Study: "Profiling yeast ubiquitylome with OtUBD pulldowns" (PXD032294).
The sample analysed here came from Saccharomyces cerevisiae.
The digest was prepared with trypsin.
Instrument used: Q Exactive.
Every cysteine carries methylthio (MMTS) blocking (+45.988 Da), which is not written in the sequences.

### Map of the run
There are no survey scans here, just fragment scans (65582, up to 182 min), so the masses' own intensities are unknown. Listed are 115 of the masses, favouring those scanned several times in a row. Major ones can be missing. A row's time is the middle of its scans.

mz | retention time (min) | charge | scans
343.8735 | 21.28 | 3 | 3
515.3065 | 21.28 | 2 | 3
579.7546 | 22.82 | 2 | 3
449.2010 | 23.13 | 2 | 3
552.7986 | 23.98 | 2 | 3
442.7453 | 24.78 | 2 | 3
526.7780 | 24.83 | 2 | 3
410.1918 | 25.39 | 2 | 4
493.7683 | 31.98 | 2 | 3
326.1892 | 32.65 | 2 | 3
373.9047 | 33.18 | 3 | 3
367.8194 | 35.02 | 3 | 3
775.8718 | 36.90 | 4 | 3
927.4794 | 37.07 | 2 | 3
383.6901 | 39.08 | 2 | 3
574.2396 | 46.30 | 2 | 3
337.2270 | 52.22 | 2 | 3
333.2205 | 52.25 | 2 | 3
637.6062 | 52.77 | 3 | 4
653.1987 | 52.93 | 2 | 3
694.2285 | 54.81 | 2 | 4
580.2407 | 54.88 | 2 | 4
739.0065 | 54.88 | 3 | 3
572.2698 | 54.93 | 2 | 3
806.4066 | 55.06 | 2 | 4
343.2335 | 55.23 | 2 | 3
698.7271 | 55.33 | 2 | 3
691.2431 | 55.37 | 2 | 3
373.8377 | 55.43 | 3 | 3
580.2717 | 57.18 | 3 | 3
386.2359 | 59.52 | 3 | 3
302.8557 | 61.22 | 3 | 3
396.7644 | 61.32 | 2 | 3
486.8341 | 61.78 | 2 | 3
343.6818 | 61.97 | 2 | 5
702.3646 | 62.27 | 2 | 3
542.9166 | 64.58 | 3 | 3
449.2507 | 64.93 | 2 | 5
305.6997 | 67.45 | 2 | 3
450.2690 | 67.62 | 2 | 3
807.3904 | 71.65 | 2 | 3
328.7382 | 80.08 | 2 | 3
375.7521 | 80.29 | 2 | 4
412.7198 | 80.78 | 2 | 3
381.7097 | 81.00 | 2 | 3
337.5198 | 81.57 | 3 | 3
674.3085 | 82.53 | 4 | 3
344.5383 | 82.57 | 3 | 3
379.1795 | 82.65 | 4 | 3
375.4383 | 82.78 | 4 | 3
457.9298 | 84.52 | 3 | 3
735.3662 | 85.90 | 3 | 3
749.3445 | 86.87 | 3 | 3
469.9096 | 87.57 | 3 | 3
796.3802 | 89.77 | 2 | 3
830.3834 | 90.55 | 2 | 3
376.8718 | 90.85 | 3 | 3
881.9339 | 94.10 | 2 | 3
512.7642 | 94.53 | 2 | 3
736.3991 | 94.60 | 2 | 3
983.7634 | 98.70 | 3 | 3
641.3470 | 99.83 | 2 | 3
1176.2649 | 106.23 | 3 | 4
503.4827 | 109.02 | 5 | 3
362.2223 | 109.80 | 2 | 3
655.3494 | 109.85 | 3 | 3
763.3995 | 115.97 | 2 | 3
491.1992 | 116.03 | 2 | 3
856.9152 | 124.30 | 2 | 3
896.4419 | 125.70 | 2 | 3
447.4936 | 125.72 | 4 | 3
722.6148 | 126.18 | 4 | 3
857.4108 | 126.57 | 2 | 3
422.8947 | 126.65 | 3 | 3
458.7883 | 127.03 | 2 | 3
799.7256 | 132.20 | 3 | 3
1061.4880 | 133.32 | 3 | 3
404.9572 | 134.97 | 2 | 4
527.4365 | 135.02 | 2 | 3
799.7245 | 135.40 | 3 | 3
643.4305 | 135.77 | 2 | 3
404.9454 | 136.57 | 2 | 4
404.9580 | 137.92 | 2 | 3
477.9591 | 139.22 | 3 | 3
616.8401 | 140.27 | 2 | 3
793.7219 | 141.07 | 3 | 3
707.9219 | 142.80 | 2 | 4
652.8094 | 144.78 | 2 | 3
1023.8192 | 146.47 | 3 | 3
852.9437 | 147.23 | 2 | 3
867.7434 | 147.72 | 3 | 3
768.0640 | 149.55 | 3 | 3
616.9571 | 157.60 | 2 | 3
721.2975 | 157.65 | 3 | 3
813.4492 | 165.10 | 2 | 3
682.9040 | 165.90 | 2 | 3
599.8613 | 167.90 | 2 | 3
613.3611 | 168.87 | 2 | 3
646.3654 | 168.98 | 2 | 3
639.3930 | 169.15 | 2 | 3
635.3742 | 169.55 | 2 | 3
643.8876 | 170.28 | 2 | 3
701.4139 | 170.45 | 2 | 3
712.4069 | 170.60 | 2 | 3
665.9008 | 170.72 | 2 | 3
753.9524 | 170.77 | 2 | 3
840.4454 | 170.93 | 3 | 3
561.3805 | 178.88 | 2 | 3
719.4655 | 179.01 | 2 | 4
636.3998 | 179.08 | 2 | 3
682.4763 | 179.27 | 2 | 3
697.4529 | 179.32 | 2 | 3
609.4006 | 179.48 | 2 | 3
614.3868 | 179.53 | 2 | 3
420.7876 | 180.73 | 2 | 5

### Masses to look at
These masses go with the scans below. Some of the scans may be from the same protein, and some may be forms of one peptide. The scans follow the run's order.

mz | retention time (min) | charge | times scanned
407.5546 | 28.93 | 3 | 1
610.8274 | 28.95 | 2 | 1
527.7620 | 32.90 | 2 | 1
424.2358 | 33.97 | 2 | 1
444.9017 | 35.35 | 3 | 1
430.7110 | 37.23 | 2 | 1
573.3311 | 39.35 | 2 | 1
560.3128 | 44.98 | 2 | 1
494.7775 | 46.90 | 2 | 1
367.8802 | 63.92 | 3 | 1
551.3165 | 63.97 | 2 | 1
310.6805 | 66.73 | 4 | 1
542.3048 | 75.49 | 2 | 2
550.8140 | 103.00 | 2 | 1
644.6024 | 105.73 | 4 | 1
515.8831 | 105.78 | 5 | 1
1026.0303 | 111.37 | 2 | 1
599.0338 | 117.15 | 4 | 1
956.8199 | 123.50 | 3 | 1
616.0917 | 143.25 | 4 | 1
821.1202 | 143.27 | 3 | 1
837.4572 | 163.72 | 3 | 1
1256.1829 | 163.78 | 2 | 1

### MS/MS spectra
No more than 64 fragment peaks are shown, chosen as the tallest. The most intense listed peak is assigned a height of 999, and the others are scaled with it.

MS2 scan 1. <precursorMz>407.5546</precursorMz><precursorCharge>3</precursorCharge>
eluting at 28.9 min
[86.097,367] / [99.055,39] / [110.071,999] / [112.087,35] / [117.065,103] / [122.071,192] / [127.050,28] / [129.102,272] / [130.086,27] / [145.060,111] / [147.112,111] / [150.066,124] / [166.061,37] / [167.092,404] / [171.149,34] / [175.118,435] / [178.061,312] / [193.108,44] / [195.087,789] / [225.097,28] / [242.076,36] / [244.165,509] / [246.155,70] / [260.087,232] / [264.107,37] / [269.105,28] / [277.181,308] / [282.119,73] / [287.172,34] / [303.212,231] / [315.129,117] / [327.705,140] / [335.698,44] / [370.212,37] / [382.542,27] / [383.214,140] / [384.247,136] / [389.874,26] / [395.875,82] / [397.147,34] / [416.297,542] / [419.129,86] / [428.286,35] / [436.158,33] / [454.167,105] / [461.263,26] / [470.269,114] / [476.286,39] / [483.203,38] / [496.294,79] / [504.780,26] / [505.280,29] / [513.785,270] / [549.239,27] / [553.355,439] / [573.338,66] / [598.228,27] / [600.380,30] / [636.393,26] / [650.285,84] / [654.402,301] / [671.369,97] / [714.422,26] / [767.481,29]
Peak labels: y1 = 175.118 | y2 = 303.212 | y3 = 416.297 | y4 = 553.355 | y4 2+ = 277.181 | y5 = 654.402 | y5 2+ = 327.705 | y6 = 767.481 | y6 2+ = 384.247 | y8 2+ = 470.269 | y9 2+ = 513.785 | b2 = 195.087 | b3 = 282.119 | b5 = 454.167 | y5-H2O = 636.393 | y8-H2O 2+ = 461.263 | y9-H2O 2+ = 504.780 | b3-H2O = 264.107 | b5-H2O = 436.158 | b6-H2O = 549.239 | b7-H2O = 650.285 | a2 = 167.092 | SG-CO internal = 117.065 | SG-H2O internal = 127.050 | SG internal = 145.060 | HS internal = 225.097 | SGD-H2O internal = 242.076 | SGD internal = 260.087 | HSGD internal = 397.147 | imm L/I = 86.097 | imm H = 110.071 | imm R-NH3 = 112.087 | y9-H2O 2+ isotope = 505.280
Hits: {"GHSGDLTHLKR": "99%"}
Protein: Endoplasmic reticulum transmembrane helix translocase (SPF1, P39986)

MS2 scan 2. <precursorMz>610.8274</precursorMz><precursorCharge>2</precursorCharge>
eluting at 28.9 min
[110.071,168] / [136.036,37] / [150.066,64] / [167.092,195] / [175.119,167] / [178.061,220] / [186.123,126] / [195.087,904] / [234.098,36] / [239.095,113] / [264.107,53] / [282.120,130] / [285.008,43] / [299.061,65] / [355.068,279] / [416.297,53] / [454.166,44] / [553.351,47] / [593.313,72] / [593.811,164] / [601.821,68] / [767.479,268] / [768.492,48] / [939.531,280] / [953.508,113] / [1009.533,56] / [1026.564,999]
The same neutral mass as scan 1, in a different charge state and at about the same time. Shared peaks include scan 1's b2, b3, b5, y1, y3, y4 and y6.
Peak labels: y1 = 175.119 | y3 = 416.297 | y4 = 553.351 | y6 = 767.479 | y8 = 939.531 | y9 = 1026.564 | b2 = 195.087 | b3 = 282.120 | b5 = 454.166 | y9-NH3 = 1009.533 | b3-H2O = 264.107 | a2 = 167.092 | prec-H2O 2+ = 601.821 | imm H = 110.071
Hits: {"GHSGDLTHLKR": "99%"}
Protein: Endoplasmic reticulum transmembrane helix translocase (SPF1, P39986)

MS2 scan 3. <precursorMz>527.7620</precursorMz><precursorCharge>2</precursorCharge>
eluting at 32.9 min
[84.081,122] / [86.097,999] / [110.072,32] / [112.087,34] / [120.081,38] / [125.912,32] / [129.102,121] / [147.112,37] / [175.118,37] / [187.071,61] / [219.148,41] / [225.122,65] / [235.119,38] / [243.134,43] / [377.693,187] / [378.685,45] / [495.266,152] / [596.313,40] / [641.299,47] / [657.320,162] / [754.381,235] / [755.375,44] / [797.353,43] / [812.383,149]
Peak labels: y1 = 147.112 | y4 = 495.266 | y5 = 596.313 | y7 = 812.383 | b2 = 243.134 | y1-H2O = 129.102 | b2-H2O = 225.122 | PH internal = 235.119 | imm K-NH3 = 84.081 | imm L/I = 86.097 | imm H = 110.072
Hits: {"(ac)-SISETPHNK": "99%"}
Protein: Vacuolar protein sorting-associated protein 54 (VPS54, Q12071)

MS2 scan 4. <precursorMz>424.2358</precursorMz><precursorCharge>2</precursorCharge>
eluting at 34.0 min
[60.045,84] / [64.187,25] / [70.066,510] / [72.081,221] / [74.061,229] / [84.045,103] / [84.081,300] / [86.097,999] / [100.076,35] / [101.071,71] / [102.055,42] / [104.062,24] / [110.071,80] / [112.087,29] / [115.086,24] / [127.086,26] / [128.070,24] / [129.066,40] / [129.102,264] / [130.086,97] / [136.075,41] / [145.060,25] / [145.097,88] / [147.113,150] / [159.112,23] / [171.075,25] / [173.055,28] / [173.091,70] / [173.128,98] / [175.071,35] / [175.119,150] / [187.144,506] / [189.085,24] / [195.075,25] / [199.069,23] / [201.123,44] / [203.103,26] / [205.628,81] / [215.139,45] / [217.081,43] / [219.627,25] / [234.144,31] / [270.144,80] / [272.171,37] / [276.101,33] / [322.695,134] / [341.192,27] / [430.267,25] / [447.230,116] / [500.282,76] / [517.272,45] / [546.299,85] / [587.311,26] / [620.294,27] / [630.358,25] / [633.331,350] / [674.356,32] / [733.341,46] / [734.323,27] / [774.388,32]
Peak labels: y1 = 147.113 | y4 = 546.299 | y5 = 633.331 | b2 = 215.139 | y1-H2O = 129.102 | y1-NH3 = 130.086 | a1 = 74.061 | a2 = 187.144 | LS-CO internal = 173.128 | LS internal = 201.123 | imm S = 60.045 | imm Q-NH3 = 84.045 | imm K-NH3 = 84.081 | imm L/I = 86.097 | imm Q = 101.071 | imm R-NH3 = 112.087
Hits: {"TLSRQDK": "60%"}

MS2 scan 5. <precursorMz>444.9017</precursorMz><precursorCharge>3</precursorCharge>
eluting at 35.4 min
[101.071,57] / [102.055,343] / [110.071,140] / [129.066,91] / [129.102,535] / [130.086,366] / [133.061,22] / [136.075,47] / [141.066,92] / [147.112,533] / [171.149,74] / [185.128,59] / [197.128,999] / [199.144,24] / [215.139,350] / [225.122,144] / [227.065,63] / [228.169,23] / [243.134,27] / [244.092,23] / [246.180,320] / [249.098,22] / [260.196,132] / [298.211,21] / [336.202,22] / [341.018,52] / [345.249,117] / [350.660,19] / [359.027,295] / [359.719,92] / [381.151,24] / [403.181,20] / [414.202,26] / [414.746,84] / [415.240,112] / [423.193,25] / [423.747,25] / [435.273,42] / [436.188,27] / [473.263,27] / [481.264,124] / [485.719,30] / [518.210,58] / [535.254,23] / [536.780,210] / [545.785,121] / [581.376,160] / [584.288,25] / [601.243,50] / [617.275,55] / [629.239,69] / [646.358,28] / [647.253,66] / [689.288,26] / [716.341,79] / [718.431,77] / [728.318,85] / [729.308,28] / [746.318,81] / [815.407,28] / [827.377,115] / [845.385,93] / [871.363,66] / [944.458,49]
Peak labels: y1 = 147.112 | y2 = 246.180 | y3 = 345.249 | y5 = 581.376 | y6 = 718.431 | y6 2+ = 359.719 | y7 2+ = 423.747 | y8 2+ = 481.264 | y9 2+ = 545.785 | b2 = 243.134 | y1-H2O = 129.102 | y1-NH3 = 130.086 | y2-H2O = 228.169 | y7-NH3 2+ = 415.240 | y9-H2O 2+ = 536.780 | b2-H2O = 225.122 | b7-H2O = 871.363 | b7-H2O 2+ = 436.188 | b8-H2O 2+ = 485.719 | b9-H2O 2+ = 535.254 | a1 = 102.055 | a2 = 215.139 | VV-CO internal = 171.149 | VV internal = 199.144 | DQ internal = 244.092 | VVV internal = 298.211 | HVV internal = 336.202 | DQH internal = 381.151 | QHH internal = 403.181 | HVVV internal = 435.273 | HHVV internal = 473.263 | DQHH internal = 518.210 | imm Q = 101.071 | imm H = 110.071
Hits: {"ELEDQHHVVVK": "99%"}
Protein: Very-long-chain 3-oxoacyl-CoA reductase (IFA38, P38286) (or a close relative)

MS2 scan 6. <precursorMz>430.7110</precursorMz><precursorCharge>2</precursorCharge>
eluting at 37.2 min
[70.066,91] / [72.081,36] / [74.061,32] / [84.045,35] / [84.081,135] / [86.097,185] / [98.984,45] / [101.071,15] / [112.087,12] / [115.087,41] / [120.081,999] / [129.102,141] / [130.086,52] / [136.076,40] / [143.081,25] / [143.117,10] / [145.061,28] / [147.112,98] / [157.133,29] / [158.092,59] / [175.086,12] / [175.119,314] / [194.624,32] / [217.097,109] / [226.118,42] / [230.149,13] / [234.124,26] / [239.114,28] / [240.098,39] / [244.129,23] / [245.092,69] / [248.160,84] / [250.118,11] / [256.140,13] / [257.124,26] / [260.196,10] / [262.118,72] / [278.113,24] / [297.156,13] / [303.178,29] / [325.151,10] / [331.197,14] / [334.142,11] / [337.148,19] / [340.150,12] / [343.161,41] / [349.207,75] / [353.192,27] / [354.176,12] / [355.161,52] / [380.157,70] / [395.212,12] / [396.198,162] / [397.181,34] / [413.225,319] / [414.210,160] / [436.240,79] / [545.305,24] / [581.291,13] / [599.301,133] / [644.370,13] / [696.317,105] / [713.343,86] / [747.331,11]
Peak labels: y1 = 147.112 | y2 = 248.160 | y3 = 349.207 | y4 = 436.240 | y5 = 599.301 | y6 = 713.343 | b2 = 262.118 | y1-H2O = 129.102 | y1-NH3 = 130.086 | y2-H2O = 230.149 | y3-H2O = 331.197 | y5-H2O = 581.291 | y6-NH3 = 696.317 | b2-NH3 = 245.092 | a2 = 234.124 | NY-CO internal = 250.118 | NY internal = 278.113 | imm T = 74.061 | imm K-NH3 = 84.081 | imm F = 120.081 | imm Y = 136.076
Hits: {"FNYSTTK": "98%"}
Protein: Endoplasmic reticulum transmembrane helix translocase (SPF1, P39986)

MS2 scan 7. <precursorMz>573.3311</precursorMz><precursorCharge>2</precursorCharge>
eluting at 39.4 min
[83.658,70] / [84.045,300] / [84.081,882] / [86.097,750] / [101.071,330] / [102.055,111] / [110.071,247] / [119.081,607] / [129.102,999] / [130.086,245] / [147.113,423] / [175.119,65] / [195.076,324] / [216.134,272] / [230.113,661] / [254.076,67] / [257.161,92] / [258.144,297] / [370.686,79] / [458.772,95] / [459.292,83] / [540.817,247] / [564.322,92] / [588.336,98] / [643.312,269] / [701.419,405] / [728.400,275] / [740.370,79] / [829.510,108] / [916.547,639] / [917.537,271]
Peak labels: y1 = 147.113 | y4 = 459.292 | y5 = 588.336 | y6 = 701.419 | y7 = 829.510 | y8 = 916.547 | y8 2+ = 458.772 | b2 = 230.113 | y1-H2O = 129.102 | y1-NH3 = 130.086 | y2-H2O = 257.161 | y2-NH3 = 258.144 | prec-H2O 2+ = 564.322 | SK internal = 216.134 | imm E-H2O = 84.045 | imm K-NH3 = 84.081 | imm L/I = 86.097 | imm Q = 101.071 | imm E = 102.055
Hits: {"TQSKLEALQK": "99%"}
Protein: Very-long-chain 3-oxoacyl-CoA reductase (IFA38, P38286) (or a close relative)

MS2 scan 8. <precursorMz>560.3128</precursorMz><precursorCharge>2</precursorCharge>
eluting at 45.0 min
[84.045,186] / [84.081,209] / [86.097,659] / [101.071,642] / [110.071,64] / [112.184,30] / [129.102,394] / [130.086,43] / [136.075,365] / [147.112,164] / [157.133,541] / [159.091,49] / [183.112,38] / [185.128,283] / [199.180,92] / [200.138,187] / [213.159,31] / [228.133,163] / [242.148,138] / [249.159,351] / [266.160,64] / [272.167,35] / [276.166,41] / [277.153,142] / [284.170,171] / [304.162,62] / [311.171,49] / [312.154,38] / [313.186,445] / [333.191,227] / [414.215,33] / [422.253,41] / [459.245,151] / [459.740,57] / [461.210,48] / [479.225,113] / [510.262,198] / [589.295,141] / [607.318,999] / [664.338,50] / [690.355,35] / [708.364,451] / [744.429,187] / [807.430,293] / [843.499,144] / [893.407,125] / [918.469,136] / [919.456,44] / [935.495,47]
Peak labels: y1 = 147.112 | y2 = 284.170 | y4 = 510.262 | y5 = 607.318 | y5 2+ = 304.162 | y6 = 708.364 | y7 = 807.430 | y8 = 935.495 | b2 = 185.128 | b3 = 313.186 | y1-H2O = 129.102 | y1-NH3 = 130.086 | y2-H2O = 266.160 | y6-H2O = 690.355 | y8-NH3 = 918.469 | y8-H2O 2+ = 459.245 | y8-NH3 2+ = 459.740 | a2 = 157.133 | QV-CO internal = 200.138 | QV internal = 228.133 | LQ internal = 242.148 | PPEH internal = 461.210 | imm E-H2O = 84.045 | imm K-NH3 = 84.081 | imm L/I = 86.097 | imm Q = 101.071 | imm H = 110.071
Hits: {"ALQVTPPEHK": "99%"}
Protein: Endoplasmic reticulum transmembrane helix translocase (SPF1, P39986)

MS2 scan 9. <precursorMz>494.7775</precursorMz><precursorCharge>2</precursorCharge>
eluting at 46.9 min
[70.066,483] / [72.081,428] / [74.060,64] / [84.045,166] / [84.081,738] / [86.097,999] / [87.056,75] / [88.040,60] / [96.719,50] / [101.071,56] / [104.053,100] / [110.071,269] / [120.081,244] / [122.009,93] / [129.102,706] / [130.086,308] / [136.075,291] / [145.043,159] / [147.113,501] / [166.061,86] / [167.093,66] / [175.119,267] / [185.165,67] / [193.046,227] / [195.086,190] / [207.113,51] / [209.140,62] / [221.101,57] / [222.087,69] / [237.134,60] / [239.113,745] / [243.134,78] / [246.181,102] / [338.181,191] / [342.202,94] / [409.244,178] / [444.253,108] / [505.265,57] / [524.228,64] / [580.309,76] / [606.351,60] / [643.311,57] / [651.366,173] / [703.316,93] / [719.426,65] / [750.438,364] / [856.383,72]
Peak labels: y1 = 147.113 | y2 = 246.181 | y3 = 409.244 | y5 = 651.366 | y6 = 750.438 | y7 2+ = 444.253 | b2 = 239.113 | b3 = 338.181 | b5 = 580.309 | y1-H2O = 129.102 | y1-NH3 = 130.086 | b2-H2O = 221.101 | a1 = 74.060 | HV-CO internal = 209.140 | HV internal = 237.134 | IE internal = 243.134 | VIE internal = 342.202 | VIEY internal = 505.265 | imm V = 72.081 | imm E-H2O = 84.045 | imm K-NH3 = 84.081 | imm L/I = 86.097 | imm H = 110.071 | imm Y = 136.075
Hits: {"THVIEYVK": "99%"}
Protein: Vacuolar protein sorting-associated protein 54 (VPS54, Q12071)

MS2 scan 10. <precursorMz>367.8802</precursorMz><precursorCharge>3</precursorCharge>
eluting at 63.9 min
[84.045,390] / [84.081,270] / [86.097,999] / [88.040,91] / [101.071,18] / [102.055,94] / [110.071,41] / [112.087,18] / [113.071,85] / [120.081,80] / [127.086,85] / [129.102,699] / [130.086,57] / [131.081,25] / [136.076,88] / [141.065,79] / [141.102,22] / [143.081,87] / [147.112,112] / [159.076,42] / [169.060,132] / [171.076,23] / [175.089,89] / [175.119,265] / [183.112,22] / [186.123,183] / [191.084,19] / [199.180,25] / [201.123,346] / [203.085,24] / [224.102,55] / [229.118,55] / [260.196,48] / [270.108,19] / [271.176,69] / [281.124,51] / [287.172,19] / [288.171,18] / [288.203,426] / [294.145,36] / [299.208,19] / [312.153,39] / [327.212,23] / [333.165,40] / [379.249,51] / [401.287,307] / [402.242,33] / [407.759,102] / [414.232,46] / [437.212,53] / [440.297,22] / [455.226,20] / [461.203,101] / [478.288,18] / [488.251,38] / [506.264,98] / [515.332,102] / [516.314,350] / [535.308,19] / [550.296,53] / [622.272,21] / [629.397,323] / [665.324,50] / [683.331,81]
Peak labels: y1 = 175.119 | y2 = 288.203 | y3 = 401.287 | y4 = 516.314 | y5 = 629.397 | y6 2+ = 379.249 | y7 2+ = 407.759 | y2-NH3 = 271.176 | b2-H2O = 169.060 | b3-H2O = 270.108 | b5-H2O = 455.226 | b7-H2O = 683.331 | a1 = 102.055 | a2 = 159.076 | GK internal = 186.123 | LD-CO internal = 201.123 | LD internal = 229.118 | TGK internal = 287.172 | GKL internal = 299.208 | GKLD internal = 414.232 | imm E-H2O = 84.045 | imm K-NH3 = 84.081 | imm L/I = 86.097 | imm D = 88.040 | imm R-NH3 = 112.087
Hits: {"EGTGKLDIIR": "99%"}
Protein: Endoplasmic reticulum transmembrane helix translocase (SPF1, P39986)

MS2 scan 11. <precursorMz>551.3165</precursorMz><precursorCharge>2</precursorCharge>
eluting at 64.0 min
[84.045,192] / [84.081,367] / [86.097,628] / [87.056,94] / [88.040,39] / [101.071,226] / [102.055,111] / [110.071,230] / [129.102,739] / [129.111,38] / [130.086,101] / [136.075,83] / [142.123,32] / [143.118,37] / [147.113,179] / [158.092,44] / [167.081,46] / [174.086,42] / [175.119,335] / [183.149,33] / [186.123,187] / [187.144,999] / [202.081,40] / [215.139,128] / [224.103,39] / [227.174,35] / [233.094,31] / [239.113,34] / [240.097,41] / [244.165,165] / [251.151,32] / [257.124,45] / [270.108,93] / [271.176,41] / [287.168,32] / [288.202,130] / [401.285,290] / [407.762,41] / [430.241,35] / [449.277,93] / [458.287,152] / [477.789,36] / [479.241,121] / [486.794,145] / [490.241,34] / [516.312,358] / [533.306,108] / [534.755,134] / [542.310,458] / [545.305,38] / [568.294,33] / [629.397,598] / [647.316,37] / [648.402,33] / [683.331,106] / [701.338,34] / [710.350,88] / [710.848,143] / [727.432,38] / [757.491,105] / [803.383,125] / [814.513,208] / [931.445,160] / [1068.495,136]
Same neutral mass as scan 10, in a different charge state and at about the same time. Shared peaks include that scan's y1, y2, y3, y4, y5 and y7 2+.
Peak labels: y1 = 175.119 | y2 = 288.202 | y3 = 401.285 | y4 = 516.312 | y5 = 629.397 | y6 = 757.491 | y7 = 814.513 | y7 2+ = 407.762 | y8 2+ = 458.287 | y9 2+ = 486.794 | b7 = 701.338 | y1-NH3 = 158.092 | y2-NH3 = 271.176 | y8-H2O 2+ = 449.277 | y9-H2O 2+ = 477.789 | b3-H2O = 270.108 | b7-H2O = 683.331 | a1 = 102.055 | prec-H2O 2+ = 542.310 | GK internal = 186.123 | II internal = 227.174 | TGK internal = 287.168 | imm E-H2O = 84.045 | imm K-NH3 = 84.081 | imm L/I = 86.097 | imm D = 88.040
Hits: {"EGTGKLDIIR": "99%"}
Protein: Endoplasmic reticulum transmembrane helix translocase (SPF1, P39986)

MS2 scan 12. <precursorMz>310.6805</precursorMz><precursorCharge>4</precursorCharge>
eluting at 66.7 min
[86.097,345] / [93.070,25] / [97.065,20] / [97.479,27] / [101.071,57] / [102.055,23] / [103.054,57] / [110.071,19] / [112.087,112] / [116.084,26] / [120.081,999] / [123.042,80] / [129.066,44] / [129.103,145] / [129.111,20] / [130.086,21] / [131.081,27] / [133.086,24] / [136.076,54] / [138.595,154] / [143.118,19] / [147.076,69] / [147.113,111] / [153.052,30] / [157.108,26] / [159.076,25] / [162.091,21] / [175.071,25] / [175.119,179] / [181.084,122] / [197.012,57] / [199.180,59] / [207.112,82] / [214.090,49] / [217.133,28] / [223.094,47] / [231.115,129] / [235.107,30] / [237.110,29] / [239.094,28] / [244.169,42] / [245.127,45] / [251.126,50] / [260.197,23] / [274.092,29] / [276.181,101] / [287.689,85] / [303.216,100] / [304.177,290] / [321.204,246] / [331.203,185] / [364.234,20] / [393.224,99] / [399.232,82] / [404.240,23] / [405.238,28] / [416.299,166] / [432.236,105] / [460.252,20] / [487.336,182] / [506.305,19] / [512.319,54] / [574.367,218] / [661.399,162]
Peak labels: y1 = 175.119 | y2 = 303.216 | y3 = 416.299 | y4 = 487.336 | y4 2+ = 244.169 | y5 = 574.367 | y5 2+ = 287.689 | y6 = 661.399 | y6 2+ = 331.203 | b2 = 304.177 | b3 = 432.236 | y1-H2O = 157.108 | a2 = 276.181 | a3 = 404.240 | SA-CO internal = 131.081 | SS-CO internal = 147.076 | SA internal = 159.076 | SS internal = 175.071 | FS-CO internal = 207.112 | FS internal = 235.107 | imm L/I = 86.097 | imm Q = 101.071 | imm R-NH3 = 112.087 | imm F = 120.081
Hits: {"RFQFSSALKR": "99%"}
Protein: Endoplasmic reticulum transmembrane helix translocase (SPF1, P39986)

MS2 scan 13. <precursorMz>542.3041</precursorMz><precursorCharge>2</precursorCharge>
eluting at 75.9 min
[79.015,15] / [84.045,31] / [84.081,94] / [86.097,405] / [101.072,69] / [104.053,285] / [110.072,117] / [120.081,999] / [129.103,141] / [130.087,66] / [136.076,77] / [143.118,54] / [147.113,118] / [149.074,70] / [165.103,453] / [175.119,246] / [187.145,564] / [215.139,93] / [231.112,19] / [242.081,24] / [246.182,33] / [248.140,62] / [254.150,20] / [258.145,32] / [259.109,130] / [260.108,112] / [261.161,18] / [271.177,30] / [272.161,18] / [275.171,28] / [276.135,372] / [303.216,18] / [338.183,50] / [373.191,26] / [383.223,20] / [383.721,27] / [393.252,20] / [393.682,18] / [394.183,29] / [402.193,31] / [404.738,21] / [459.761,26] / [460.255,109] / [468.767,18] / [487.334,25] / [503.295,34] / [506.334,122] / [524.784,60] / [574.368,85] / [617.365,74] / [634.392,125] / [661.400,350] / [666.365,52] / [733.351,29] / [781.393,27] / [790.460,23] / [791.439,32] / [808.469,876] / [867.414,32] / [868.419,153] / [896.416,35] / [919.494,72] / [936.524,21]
Compared with scan 12, this peptide measures about 156.10 Da lighter. The peaks in common include scan 12's y1, y2, y4, y5 and y6. Moved by the same mass: that scan's b3 to 276.135 (b2 here).
Peak labels: y1 = 175.119 | y2 = 303.216 | y4 = 487.334 | y5 = 574.368 | y6 = 661.400 | y7 = 808.469 | y7 2+ = 404.738 | y8 = 936.524 | y8 2+ = 468.767 | b2 = 276.135 | b7 = 781.393 | y7-H2O = 790.460 | y7-NH3 = 791.439 | y8-NH3 = 919.494 | y8-H2O 2+ = 459.761 | y8-NH3 2+ = 460.255 | b2-NH3 = 259.109 | a2 = 248.140 | SAL-H2O internal = 254.150 | SAL internal = 272.161 | imm Q-NH3 = 84.045 | imm K-NH3 = 84.081 | imm L/I = 86.097 | imm Q = 101.072 | imm F = 120.081
Hits: {"FQFSSALKR": "90%"}
Protein: Endoplasmic reticulum transmembrane helix translocase (SPF1, P39986)

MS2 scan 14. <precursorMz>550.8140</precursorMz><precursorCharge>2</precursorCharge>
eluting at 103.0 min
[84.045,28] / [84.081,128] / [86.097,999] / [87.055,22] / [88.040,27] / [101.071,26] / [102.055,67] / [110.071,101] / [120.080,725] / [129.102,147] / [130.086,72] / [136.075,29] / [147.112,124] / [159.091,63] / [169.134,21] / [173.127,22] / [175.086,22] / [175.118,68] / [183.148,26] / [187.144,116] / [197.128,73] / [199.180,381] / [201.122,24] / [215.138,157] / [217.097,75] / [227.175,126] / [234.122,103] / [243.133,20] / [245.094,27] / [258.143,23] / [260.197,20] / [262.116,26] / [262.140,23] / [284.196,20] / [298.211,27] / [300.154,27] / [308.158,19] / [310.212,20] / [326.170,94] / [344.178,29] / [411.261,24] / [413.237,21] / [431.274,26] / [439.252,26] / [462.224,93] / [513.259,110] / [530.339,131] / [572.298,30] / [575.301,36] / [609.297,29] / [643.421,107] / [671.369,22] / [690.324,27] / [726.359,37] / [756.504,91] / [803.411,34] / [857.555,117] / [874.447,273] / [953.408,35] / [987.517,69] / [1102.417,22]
Peak labels: y1 = 147.112 | y2 = 262.140 | y4 = 462.224 | y5 = 575.301 | y6 = 690.324 | y7 = 803.411 | y8 = 874.447 | y9 = 987.517 | b2 = 227.175 | b3 = 298.211 | y1-H2O = 129.102 | y1-NH3 = 130.086 | a2 = 199.180 | AID internal = 300.154 | LAID internal = 413.237 | imm E-H2O = 84.045 | imm K-NH3 = 84.081 | imm L/I = 86.097 | imm D = 88.040 | imm E = 102.055
Hits: {"ILAIDIAEDK": "99%"}
Protein: Very-long-chain 3-oxoacyl-CoA reductase (IFA38, P38286) (or a close relative)

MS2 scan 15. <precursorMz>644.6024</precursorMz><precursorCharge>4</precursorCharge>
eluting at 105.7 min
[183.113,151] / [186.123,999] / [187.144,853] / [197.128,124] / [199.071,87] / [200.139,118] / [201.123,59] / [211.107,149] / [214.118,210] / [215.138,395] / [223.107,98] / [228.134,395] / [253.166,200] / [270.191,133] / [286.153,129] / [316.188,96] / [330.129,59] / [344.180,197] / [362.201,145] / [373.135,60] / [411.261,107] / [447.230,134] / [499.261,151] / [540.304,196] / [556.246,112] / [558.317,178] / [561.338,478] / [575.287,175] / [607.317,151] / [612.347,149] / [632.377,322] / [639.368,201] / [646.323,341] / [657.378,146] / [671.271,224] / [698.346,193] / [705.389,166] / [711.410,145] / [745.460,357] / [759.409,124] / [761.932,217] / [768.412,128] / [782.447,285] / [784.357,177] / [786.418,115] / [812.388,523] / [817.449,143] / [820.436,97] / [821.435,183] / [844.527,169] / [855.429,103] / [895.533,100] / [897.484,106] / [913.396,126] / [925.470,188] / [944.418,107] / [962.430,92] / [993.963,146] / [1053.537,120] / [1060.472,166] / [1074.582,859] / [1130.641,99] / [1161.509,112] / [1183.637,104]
Peak labels: y4 = 362.201 | y5 = 499.261 | y6 = 612.347 | y7 = 711.410 | y8 = 782.447 | y9 = 895.533 | y14 2+ = 705.389 | y15 2+ = 761.932 | y23 3+ = 821.435 | b2 = 270.191 | b6 = 698.346 | b7 = 812.388 | b8 = 925.470 | b9 = 1053.537 | b16 2+ = 897.484 | y13-NH3 2+ = 639.368 | y16-NH3 2+ = 817.449 | b2-NH3 = 253.166
Hits: {"LRPSEDNLQLDGVDKIAVLHGGTK": "99%"}
Protein: Endoplasmic reticulum transmembrane helix translocase (SPF1, P39986)

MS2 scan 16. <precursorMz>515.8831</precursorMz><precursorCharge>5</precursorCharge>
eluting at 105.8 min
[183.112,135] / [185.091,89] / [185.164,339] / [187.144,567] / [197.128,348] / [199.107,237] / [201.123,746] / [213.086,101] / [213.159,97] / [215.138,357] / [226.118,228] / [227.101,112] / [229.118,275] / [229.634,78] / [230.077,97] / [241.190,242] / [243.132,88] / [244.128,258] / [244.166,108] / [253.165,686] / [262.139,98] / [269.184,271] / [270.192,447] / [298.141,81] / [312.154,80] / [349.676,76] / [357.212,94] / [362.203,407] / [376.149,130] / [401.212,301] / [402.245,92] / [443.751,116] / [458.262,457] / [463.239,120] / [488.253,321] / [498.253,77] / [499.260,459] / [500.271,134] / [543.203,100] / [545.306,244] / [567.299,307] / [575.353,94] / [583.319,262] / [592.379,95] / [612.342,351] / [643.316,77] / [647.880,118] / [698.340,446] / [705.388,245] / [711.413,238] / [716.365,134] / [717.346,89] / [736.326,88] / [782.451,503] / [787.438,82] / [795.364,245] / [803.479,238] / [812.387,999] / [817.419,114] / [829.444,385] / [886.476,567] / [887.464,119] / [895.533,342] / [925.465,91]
The same neutral mass as scan 15, at another charge and at about the same time. Recurring here: that scan's b8, y4, y5, y6, y7, y8, y9 and y14 2+.
Peak labels: y4 = 362.203 | y5 = 499.260 | y6 = 612.342 | y7 = 711.413 | y8 = 782.451 | y9 = 895.533 | y13 2+ = 647.880 | y14 2+ = 705.388 | b2 = 270.192 | b5 = 583.319 | b6 = 698.340 | b6 2+ = 349.676 | b7 = 812.387 | b8 = 925.465 | b8 2+ = 463.239 | b2-NH3 = 253.165 | b7-NH3 = 795.364 | DKI internal = 357.212 | PSEDN internal = 543.203
Hits: {"LRPSEDNLQLDGVDKIAVLHGGTK": "99%"}
Protein: Endoplasmic reticulum transmembrane helix translocase (SPF1, P39986)

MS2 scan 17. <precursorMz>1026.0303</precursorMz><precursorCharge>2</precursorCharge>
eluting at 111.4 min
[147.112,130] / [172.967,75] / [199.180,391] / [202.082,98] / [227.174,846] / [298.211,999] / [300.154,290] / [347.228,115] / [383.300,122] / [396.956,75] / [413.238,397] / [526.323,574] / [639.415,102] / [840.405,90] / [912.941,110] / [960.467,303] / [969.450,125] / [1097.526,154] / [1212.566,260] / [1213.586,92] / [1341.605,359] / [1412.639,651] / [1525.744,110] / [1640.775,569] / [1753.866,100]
Against scan 14, this peptide measures about 950.43 Da heavier. Recurring here: that scan's b2, b3 and y1. Shifted by that mass: scan 14's y2 to 1212.566 (y10 here), y4 to 1412.639 (y12 here), y5 to 1525.744 (y13 here), y6 to 1640.775 (y14 here), y7 to 1753.866 (y15 here).
Peak labels: y1 = 147.112 | y3 = 347.228 | y7 = 840.405 | y8 = 969.450 | y9 = 1097.526 | y10 = 1212.566 | y11 = 1341.605 | y12 = 1412.639 | y13 = 1525.744 | y14 = 1640.775 | y15 = 1753.866 | y16 2+ = 912.941 | b2 = 227.174 | b3 = 298.211 | b5 = 526.323 | b6 = 639.415 | y17-H2O 2+ = 960.467 | a2 = 199.180 | SN internal = 202.082 | AID internal = 300.154 | LAID internal = 413.238
Hits: {"ILAIDIAEDKESNYESIK": "99%"}
Protein: Very-long-chain 3-oxoacyl-CoA reductase (IFA38, P38286) (or a close relative)

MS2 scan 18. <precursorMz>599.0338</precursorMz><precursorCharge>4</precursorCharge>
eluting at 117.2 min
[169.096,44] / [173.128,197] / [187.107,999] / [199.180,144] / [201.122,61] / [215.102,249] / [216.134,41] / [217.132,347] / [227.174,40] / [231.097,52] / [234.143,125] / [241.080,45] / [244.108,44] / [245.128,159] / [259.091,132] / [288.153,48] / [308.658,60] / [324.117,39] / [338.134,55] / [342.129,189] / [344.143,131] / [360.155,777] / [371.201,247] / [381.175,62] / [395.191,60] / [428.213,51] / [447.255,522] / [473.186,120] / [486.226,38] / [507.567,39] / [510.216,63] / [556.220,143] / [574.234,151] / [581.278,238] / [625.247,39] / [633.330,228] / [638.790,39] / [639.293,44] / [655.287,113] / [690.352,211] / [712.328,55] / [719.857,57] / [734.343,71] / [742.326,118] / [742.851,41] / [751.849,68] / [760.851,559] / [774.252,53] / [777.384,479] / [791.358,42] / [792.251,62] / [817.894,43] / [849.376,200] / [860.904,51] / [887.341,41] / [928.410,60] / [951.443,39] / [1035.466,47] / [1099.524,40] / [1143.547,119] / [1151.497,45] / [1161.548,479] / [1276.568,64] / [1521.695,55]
Peak labels: y2 = 234.143 | y3 = 371.201 | y4 = 486.226 | y6 = 734.343 | y7 = 849.376 | y10 = 1161.548 | y10 2+ = 581.278 | y11 = 1276.568 | y11 2+ = 638.790 | y12 2+ = 712.328 | y13 2+ = 760.851 | y13 3+ = 507.567 | y15 2+ = 860.904 | b2 = 215.102 | b3 = 344.143 | b4 = 473.186 | b5 = 574.234 | y2-H2O = 216.134 | y10-H2O = 1143.547 | y13-H2O 2+ = 751.849 | b5-H2O = 556.220 | b6-H2O = 655.287 | b7-H2O = 742.326 | b10-H2O = 1099.524 | a2 = 187.107 | TV-CO internal = 173.128 | TV internal = 201.122 | PF-CO internal = 217.132 | ET internal = 231.097 | EE-H2O internal = 241.080 | PF internal = 245.128 | EE internal = 259.091 | TVS internal = 288.153 | PFD internal = 360.155 | DPSK internal = 428.213 | y11 2+ isotope = 639.293
Hits: {"DVEETVSIPFDPSKDTFDHSK": "99%"}
Protein: Endoplasmic reticulum transmembrane helix translocase (SPF1, P39986)

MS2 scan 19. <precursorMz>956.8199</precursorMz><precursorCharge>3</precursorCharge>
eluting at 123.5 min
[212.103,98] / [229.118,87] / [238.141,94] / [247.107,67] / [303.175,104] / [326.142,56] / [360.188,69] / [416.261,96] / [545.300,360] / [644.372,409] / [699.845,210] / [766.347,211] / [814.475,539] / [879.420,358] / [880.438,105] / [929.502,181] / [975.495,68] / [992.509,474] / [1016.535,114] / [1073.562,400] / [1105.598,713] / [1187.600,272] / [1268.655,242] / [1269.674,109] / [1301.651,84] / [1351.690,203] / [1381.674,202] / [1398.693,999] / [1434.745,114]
Peak labels: y2 = 303.175 | y3 = 416.261 | y4 = 545.300 | y5 = 644.372 | y7 = 814.475 | y8 = 929.502 | y9 = 1016.535 | y10 = 1073.562 | y11 = 1187.600 | y12 = 1301.651 | y13 = 1398.693 | y13 2+ = 699.845 | b7 = 766.347 | b8 = 879.420 | b9 = 992.509 | b10 = 1105.598 | b11 = 1268.655 | y13-NH3 = 1381.674 | b9-NH3 = 975.495 | b12-H2O = 1351.690 | PN internal = 212.103 | VE internal = 229.118
Hits: {"NVNEATHILIYTTPNNGSDGIVEIQR": "99%"}
Protein: Endoplasmic reticulum transmembrane helix translocase (SPF1, P39986)

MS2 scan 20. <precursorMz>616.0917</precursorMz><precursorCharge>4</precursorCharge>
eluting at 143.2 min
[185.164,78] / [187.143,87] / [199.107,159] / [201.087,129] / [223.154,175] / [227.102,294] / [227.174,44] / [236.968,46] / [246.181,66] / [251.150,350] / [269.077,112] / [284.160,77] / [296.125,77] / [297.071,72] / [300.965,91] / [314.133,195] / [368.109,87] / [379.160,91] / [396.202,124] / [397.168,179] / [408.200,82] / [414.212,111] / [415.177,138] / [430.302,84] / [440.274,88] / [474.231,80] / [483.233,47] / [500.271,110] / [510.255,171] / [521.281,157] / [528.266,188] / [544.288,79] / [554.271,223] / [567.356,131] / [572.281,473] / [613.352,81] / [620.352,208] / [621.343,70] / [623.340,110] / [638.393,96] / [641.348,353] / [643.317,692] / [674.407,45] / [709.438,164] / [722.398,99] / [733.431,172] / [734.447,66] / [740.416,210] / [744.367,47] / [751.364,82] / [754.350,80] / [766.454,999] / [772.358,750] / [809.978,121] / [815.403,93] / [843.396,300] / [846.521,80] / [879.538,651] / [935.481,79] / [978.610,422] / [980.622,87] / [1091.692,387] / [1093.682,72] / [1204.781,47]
Peak labels: y2 = 246.181 | y4 = 430.302 | y5 = 567.356 | y6 = 638.393 | y7 = 709.438 | y8 = 766.454 | y9 = 879.538 | y9 2+ = 440.274 | y10 = 978.610 | y11 = 1091.692 | y12 = 1204.781 | y16 2+ = 809.978 | b2 = 251.150 | b3 = 414.212 | b5 = 572.281 | b6 = 643.317 | b7 = 772.358 | b8 = 843.396 | b3-H2O = 396.202 | b4-H2O = 483.233 | b5-H2O = 554.271 | b7-H2O = 754.350 | a2 = 223.154 | a5 = 544.288 | a7 = 744.367 | a8 = 815.403 | PE-CO internal = 199.107 | AE internal = 201.087 | PE internal = 227.102 | IL internal = 227.174 | PES-H2O internal = 296.125 | PES internal = 314.133 | PESTI internal = 528.266 | PESTIL internal = 641.348
Hits: {"HLYSAAEAPESTILVIGAAHALVK": "99%"}
Protein: Endoplasmic reticulum transmembrane helix translocase (SPF1, P39986)

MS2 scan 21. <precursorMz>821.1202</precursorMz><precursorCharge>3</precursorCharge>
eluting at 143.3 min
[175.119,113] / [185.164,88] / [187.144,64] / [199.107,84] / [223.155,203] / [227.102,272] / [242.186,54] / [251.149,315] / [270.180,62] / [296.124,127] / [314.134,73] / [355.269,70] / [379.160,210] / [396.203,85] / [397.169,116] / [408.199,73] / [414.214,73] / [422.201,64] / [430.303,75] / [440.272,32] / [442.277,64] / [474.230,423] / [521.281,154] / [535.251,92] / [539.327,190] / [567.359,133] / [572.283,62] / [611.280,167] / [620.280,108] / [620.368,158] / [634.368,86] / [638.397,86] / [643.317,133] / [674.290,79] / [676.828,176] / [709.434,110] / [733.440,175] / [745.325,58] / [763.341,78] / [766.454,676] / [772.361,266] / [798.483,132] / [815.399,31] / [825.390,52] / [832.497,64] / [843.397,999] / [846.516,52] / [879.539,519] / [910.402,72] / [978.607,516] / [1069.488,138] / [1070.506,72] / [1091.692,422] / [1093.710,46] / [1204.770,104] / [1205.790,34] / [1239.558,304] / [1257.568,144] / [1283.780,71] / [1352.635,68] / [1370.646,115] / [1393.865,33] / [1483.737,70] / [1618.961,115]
The same neutral mass as scan 20, in a different charge state and at about the same time. The peaks in common include that scan's y6, y7, y8, y9, y9 2+, y10, y11 and y12.
Peak labels: y4 = 430.303 | y5 = 567.359 | y6 = 638.397 | y7 = 709.434 | y8 = 766.454 | y9 = 879.539 | y9 2+ = 440.272 | y10 = 978.607 | y11 = 1091.692 | y12 = 1204.770 | y16 = 1618.961 | b2 = 251.149 | b3 = 414.214 | b5 = 572.283 | b6 = 643.317 | b7 = 772.361 | b8 = 843.397 | b8 2+ = 422.201 | b10 = 1069.488 | b10 2+ = 535.251 | b12 = 1257.568 | b13 = 1370.646 | b14 = 1483.737 | b3-H2O = 396.203 | b8-H2O = 825.390 | b12-H2O = 1239.558 | b12-H2O 2+ = 620.280 | b13-H2O = 1352.635 | b13-H2O 2+ = 676.828 | a2 = 223.155 | a8 = 815.399 | PE-CO internal = 199.107 | PE internal = 227.102 | VIG internal = 270.180 | PES-H2O internal = 296.124 | PES internal = 314.134
Hits: {"HLYSAAEAPESTILVIGAAHALVK": "99%"}
Protein: Endoplasmic reticulum transmembrane helix translocase (SPF1, P39986)

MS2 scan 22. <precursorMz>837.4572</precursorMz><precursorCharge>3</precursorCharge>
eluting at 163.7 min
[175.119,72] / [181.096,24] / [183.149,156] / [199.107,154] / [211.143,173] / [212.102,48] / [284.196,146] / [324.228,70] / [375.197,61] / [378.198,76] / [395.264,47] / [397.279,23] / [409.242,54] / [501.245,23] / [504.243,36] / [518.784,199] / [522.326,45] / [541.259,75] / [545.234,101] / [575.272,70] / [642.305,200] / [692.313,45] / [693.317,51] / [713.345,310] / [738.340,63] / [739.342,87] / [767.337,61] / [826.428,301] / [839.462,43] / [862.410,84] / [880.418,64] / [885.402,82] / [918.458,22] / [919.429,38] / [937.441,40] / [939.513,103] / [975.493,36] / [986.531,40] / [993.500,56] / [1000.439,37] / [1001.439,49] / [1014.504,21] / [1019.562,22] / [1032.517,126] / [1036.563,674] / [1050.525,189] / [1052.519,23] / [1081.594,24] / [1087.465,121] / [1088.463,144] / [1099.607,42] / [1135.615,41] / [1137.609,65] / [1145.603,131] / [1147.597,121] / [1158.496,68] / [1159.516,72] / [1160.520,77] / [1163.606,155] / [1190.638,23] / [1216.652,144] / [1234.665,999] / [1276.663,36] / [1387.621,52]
Peak labels: y4 = 378.198 | y5 = 541.259 | y6 = 642.305 | y7 = 713.345 | y8 = 826.428 | y9 = 939.513 | y10 = 1036.563 | y10 2+ = 518.784 | y11 = 1137.609 | y12 = 1234.665 | b3 = 284.196 | b4 = 397.279 | b10 = 993.500 | b11 = 1050.525 | b12 = 1163.606 | y12-H2O = 1216.652 | b10-H2O = 975.493 | b11-CH4SO = 986.531 | b11-H2O = 1032.517 | b12-CH4SO = 1099.607 | b12-H2O = 1145.603 | a12 = 1135.615 | PT-H2O internal = 181.096 | IP-CO internal = 183.149 | PT internal = 199.107 | IP internal = 211.143 | LIP internal = 324.228 | PLLA internal = 395.264 | IPTP internal = 409.242 | PTPLL internal = 522.326
Hits: {"GLILTM(ox)GSFGGLIPTPLLATYSGSK": "99%"}
Protein: Very-long-chain 3-oxoacyl-CoA reductase (IFA38, P38286) (or a close relative)
Probable second peptide in the scan: ISSQEFPNFADLASDFYAEAER, charge 3, m/z 836.38; its peaks: y1 = 175.119 | y3 = 375.197 | y4 = 504.243 | y5 = 575.272 | y6 = 738.340 | y7 = 885.402 | y8 = 1000.439 | y9 = 1087.465 | y10 = 1158.496

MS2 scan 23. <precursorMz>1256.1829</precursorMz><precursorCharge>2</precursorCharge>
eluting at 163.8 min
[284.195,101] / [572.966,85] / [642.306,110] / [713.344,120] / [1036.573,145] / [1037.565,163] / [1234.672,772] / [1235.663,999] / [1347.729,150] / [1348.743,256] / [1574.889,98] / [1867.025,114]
Peak labels: y6 = 642.306 | y7 = 713.344 | y10 = 1036.573 | y12 = 1234.672 | y13 = 1347.729 | y16 = 1574.889 | b3 = 284.195 | y13 isotope = 1348.743
Hits: {"GLILTM(ox)GSFGGLIPTPLLATYSGSK isolated at M+1": "90%"}
Protein: Very-long-chain 3-oxoacyl-CoA reductase (IFA38, P38286) (or a close relative)

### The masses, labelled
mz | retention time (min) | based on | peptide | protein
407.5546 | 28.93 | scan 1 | GHSGDLTHLKR | SPF1
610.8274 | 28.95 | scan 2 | GHSGDLTHLKR | SPF1
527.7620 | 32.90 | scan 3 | (ac)-SISETPHNK | VPS54
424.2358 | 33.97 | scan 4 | TLSRQDK (uncertain) | -
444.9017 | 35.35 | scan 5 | ELEDQHHVVVK | IFA38 (or a close relative)
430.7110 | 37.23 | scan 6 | FNYSTTK | SPF1
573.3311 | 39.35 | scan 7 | TQSKLEALQK | IFA38 (or a close relative)
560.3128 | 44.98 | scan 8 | ALQVTPPEHK | SPF1
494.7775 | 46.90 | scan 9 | THVIEYVK | VPS54
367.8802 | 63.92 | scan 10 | EGTGKLDIIR | SPF1
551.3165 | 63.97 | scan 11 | EGTGKLDIIR | SPF1
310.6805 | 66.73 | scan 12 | RFQFSSALKR | SPF1
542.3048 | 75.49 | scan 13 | FQFSSALKR | SPF1
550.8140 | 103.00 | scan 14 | ILAIDIAEDK | IFA38 (or a close relative)
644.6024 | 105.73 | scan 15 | LRPSEDNLQLDGVDKIAVLHGGTK | SPF1
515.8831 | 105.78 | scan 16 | LRPSEDNLQLDGVDKIAVLHGGTK | SPF1
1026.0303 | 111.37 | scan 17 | ILAIDIAEDKESNYESIK | IFA38 (or a close relative)
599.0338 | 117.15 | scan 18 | DVEETVSIPFDPSKDTFDHSK | SPF1
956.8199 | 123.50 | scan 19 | NVNEATHILIYTTPNNGSDGIVEIQR | SPF1
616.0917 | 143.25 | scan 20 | HLYSAAEAPESTILVIGAAHALVK | SPF1
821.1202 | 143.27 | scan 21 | HLYSAAEAPESTILVIGAAHALVK | SPF1
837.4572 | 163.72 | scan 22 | GLILTM(ox)GSFGGLIPTPLLATYSGSK | IFA38 (or a close relative)
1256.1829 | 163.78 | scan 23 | GLILTM(ox)GSFGGLIPTPLLATYSGSK isolated at M+1 | IFA38 (or a close relative)

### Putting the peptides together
- Scans 1, 2, 6, 8, 10, 11, 12, 13, 15, 16, 18, 19, 20 and 21: 10 peptides of Endoplasmic reticulum transmembrane helix translocase (SPF1, P39986). These scans cover residues 85-117, 165-175, 321-354, 514-537, 569-588 and 736-756 of its 1215 residues.
- Scans 3 and 9: 2 peptides of Vacuolar protein sorting-associated protein 54 (VPS54, Q12071). These scans cover residues 2-10 and 150-157 of its 889 residues.
- Scans 5, 7, 14, 17, 22 and 23: 5 peptides of Very-long-chain 3-oxoacyl-CoA reductase (IFA38, P38286). These scans cover residues 95-133 and 203-227 of its 347 residues. Each could also come from a close relative.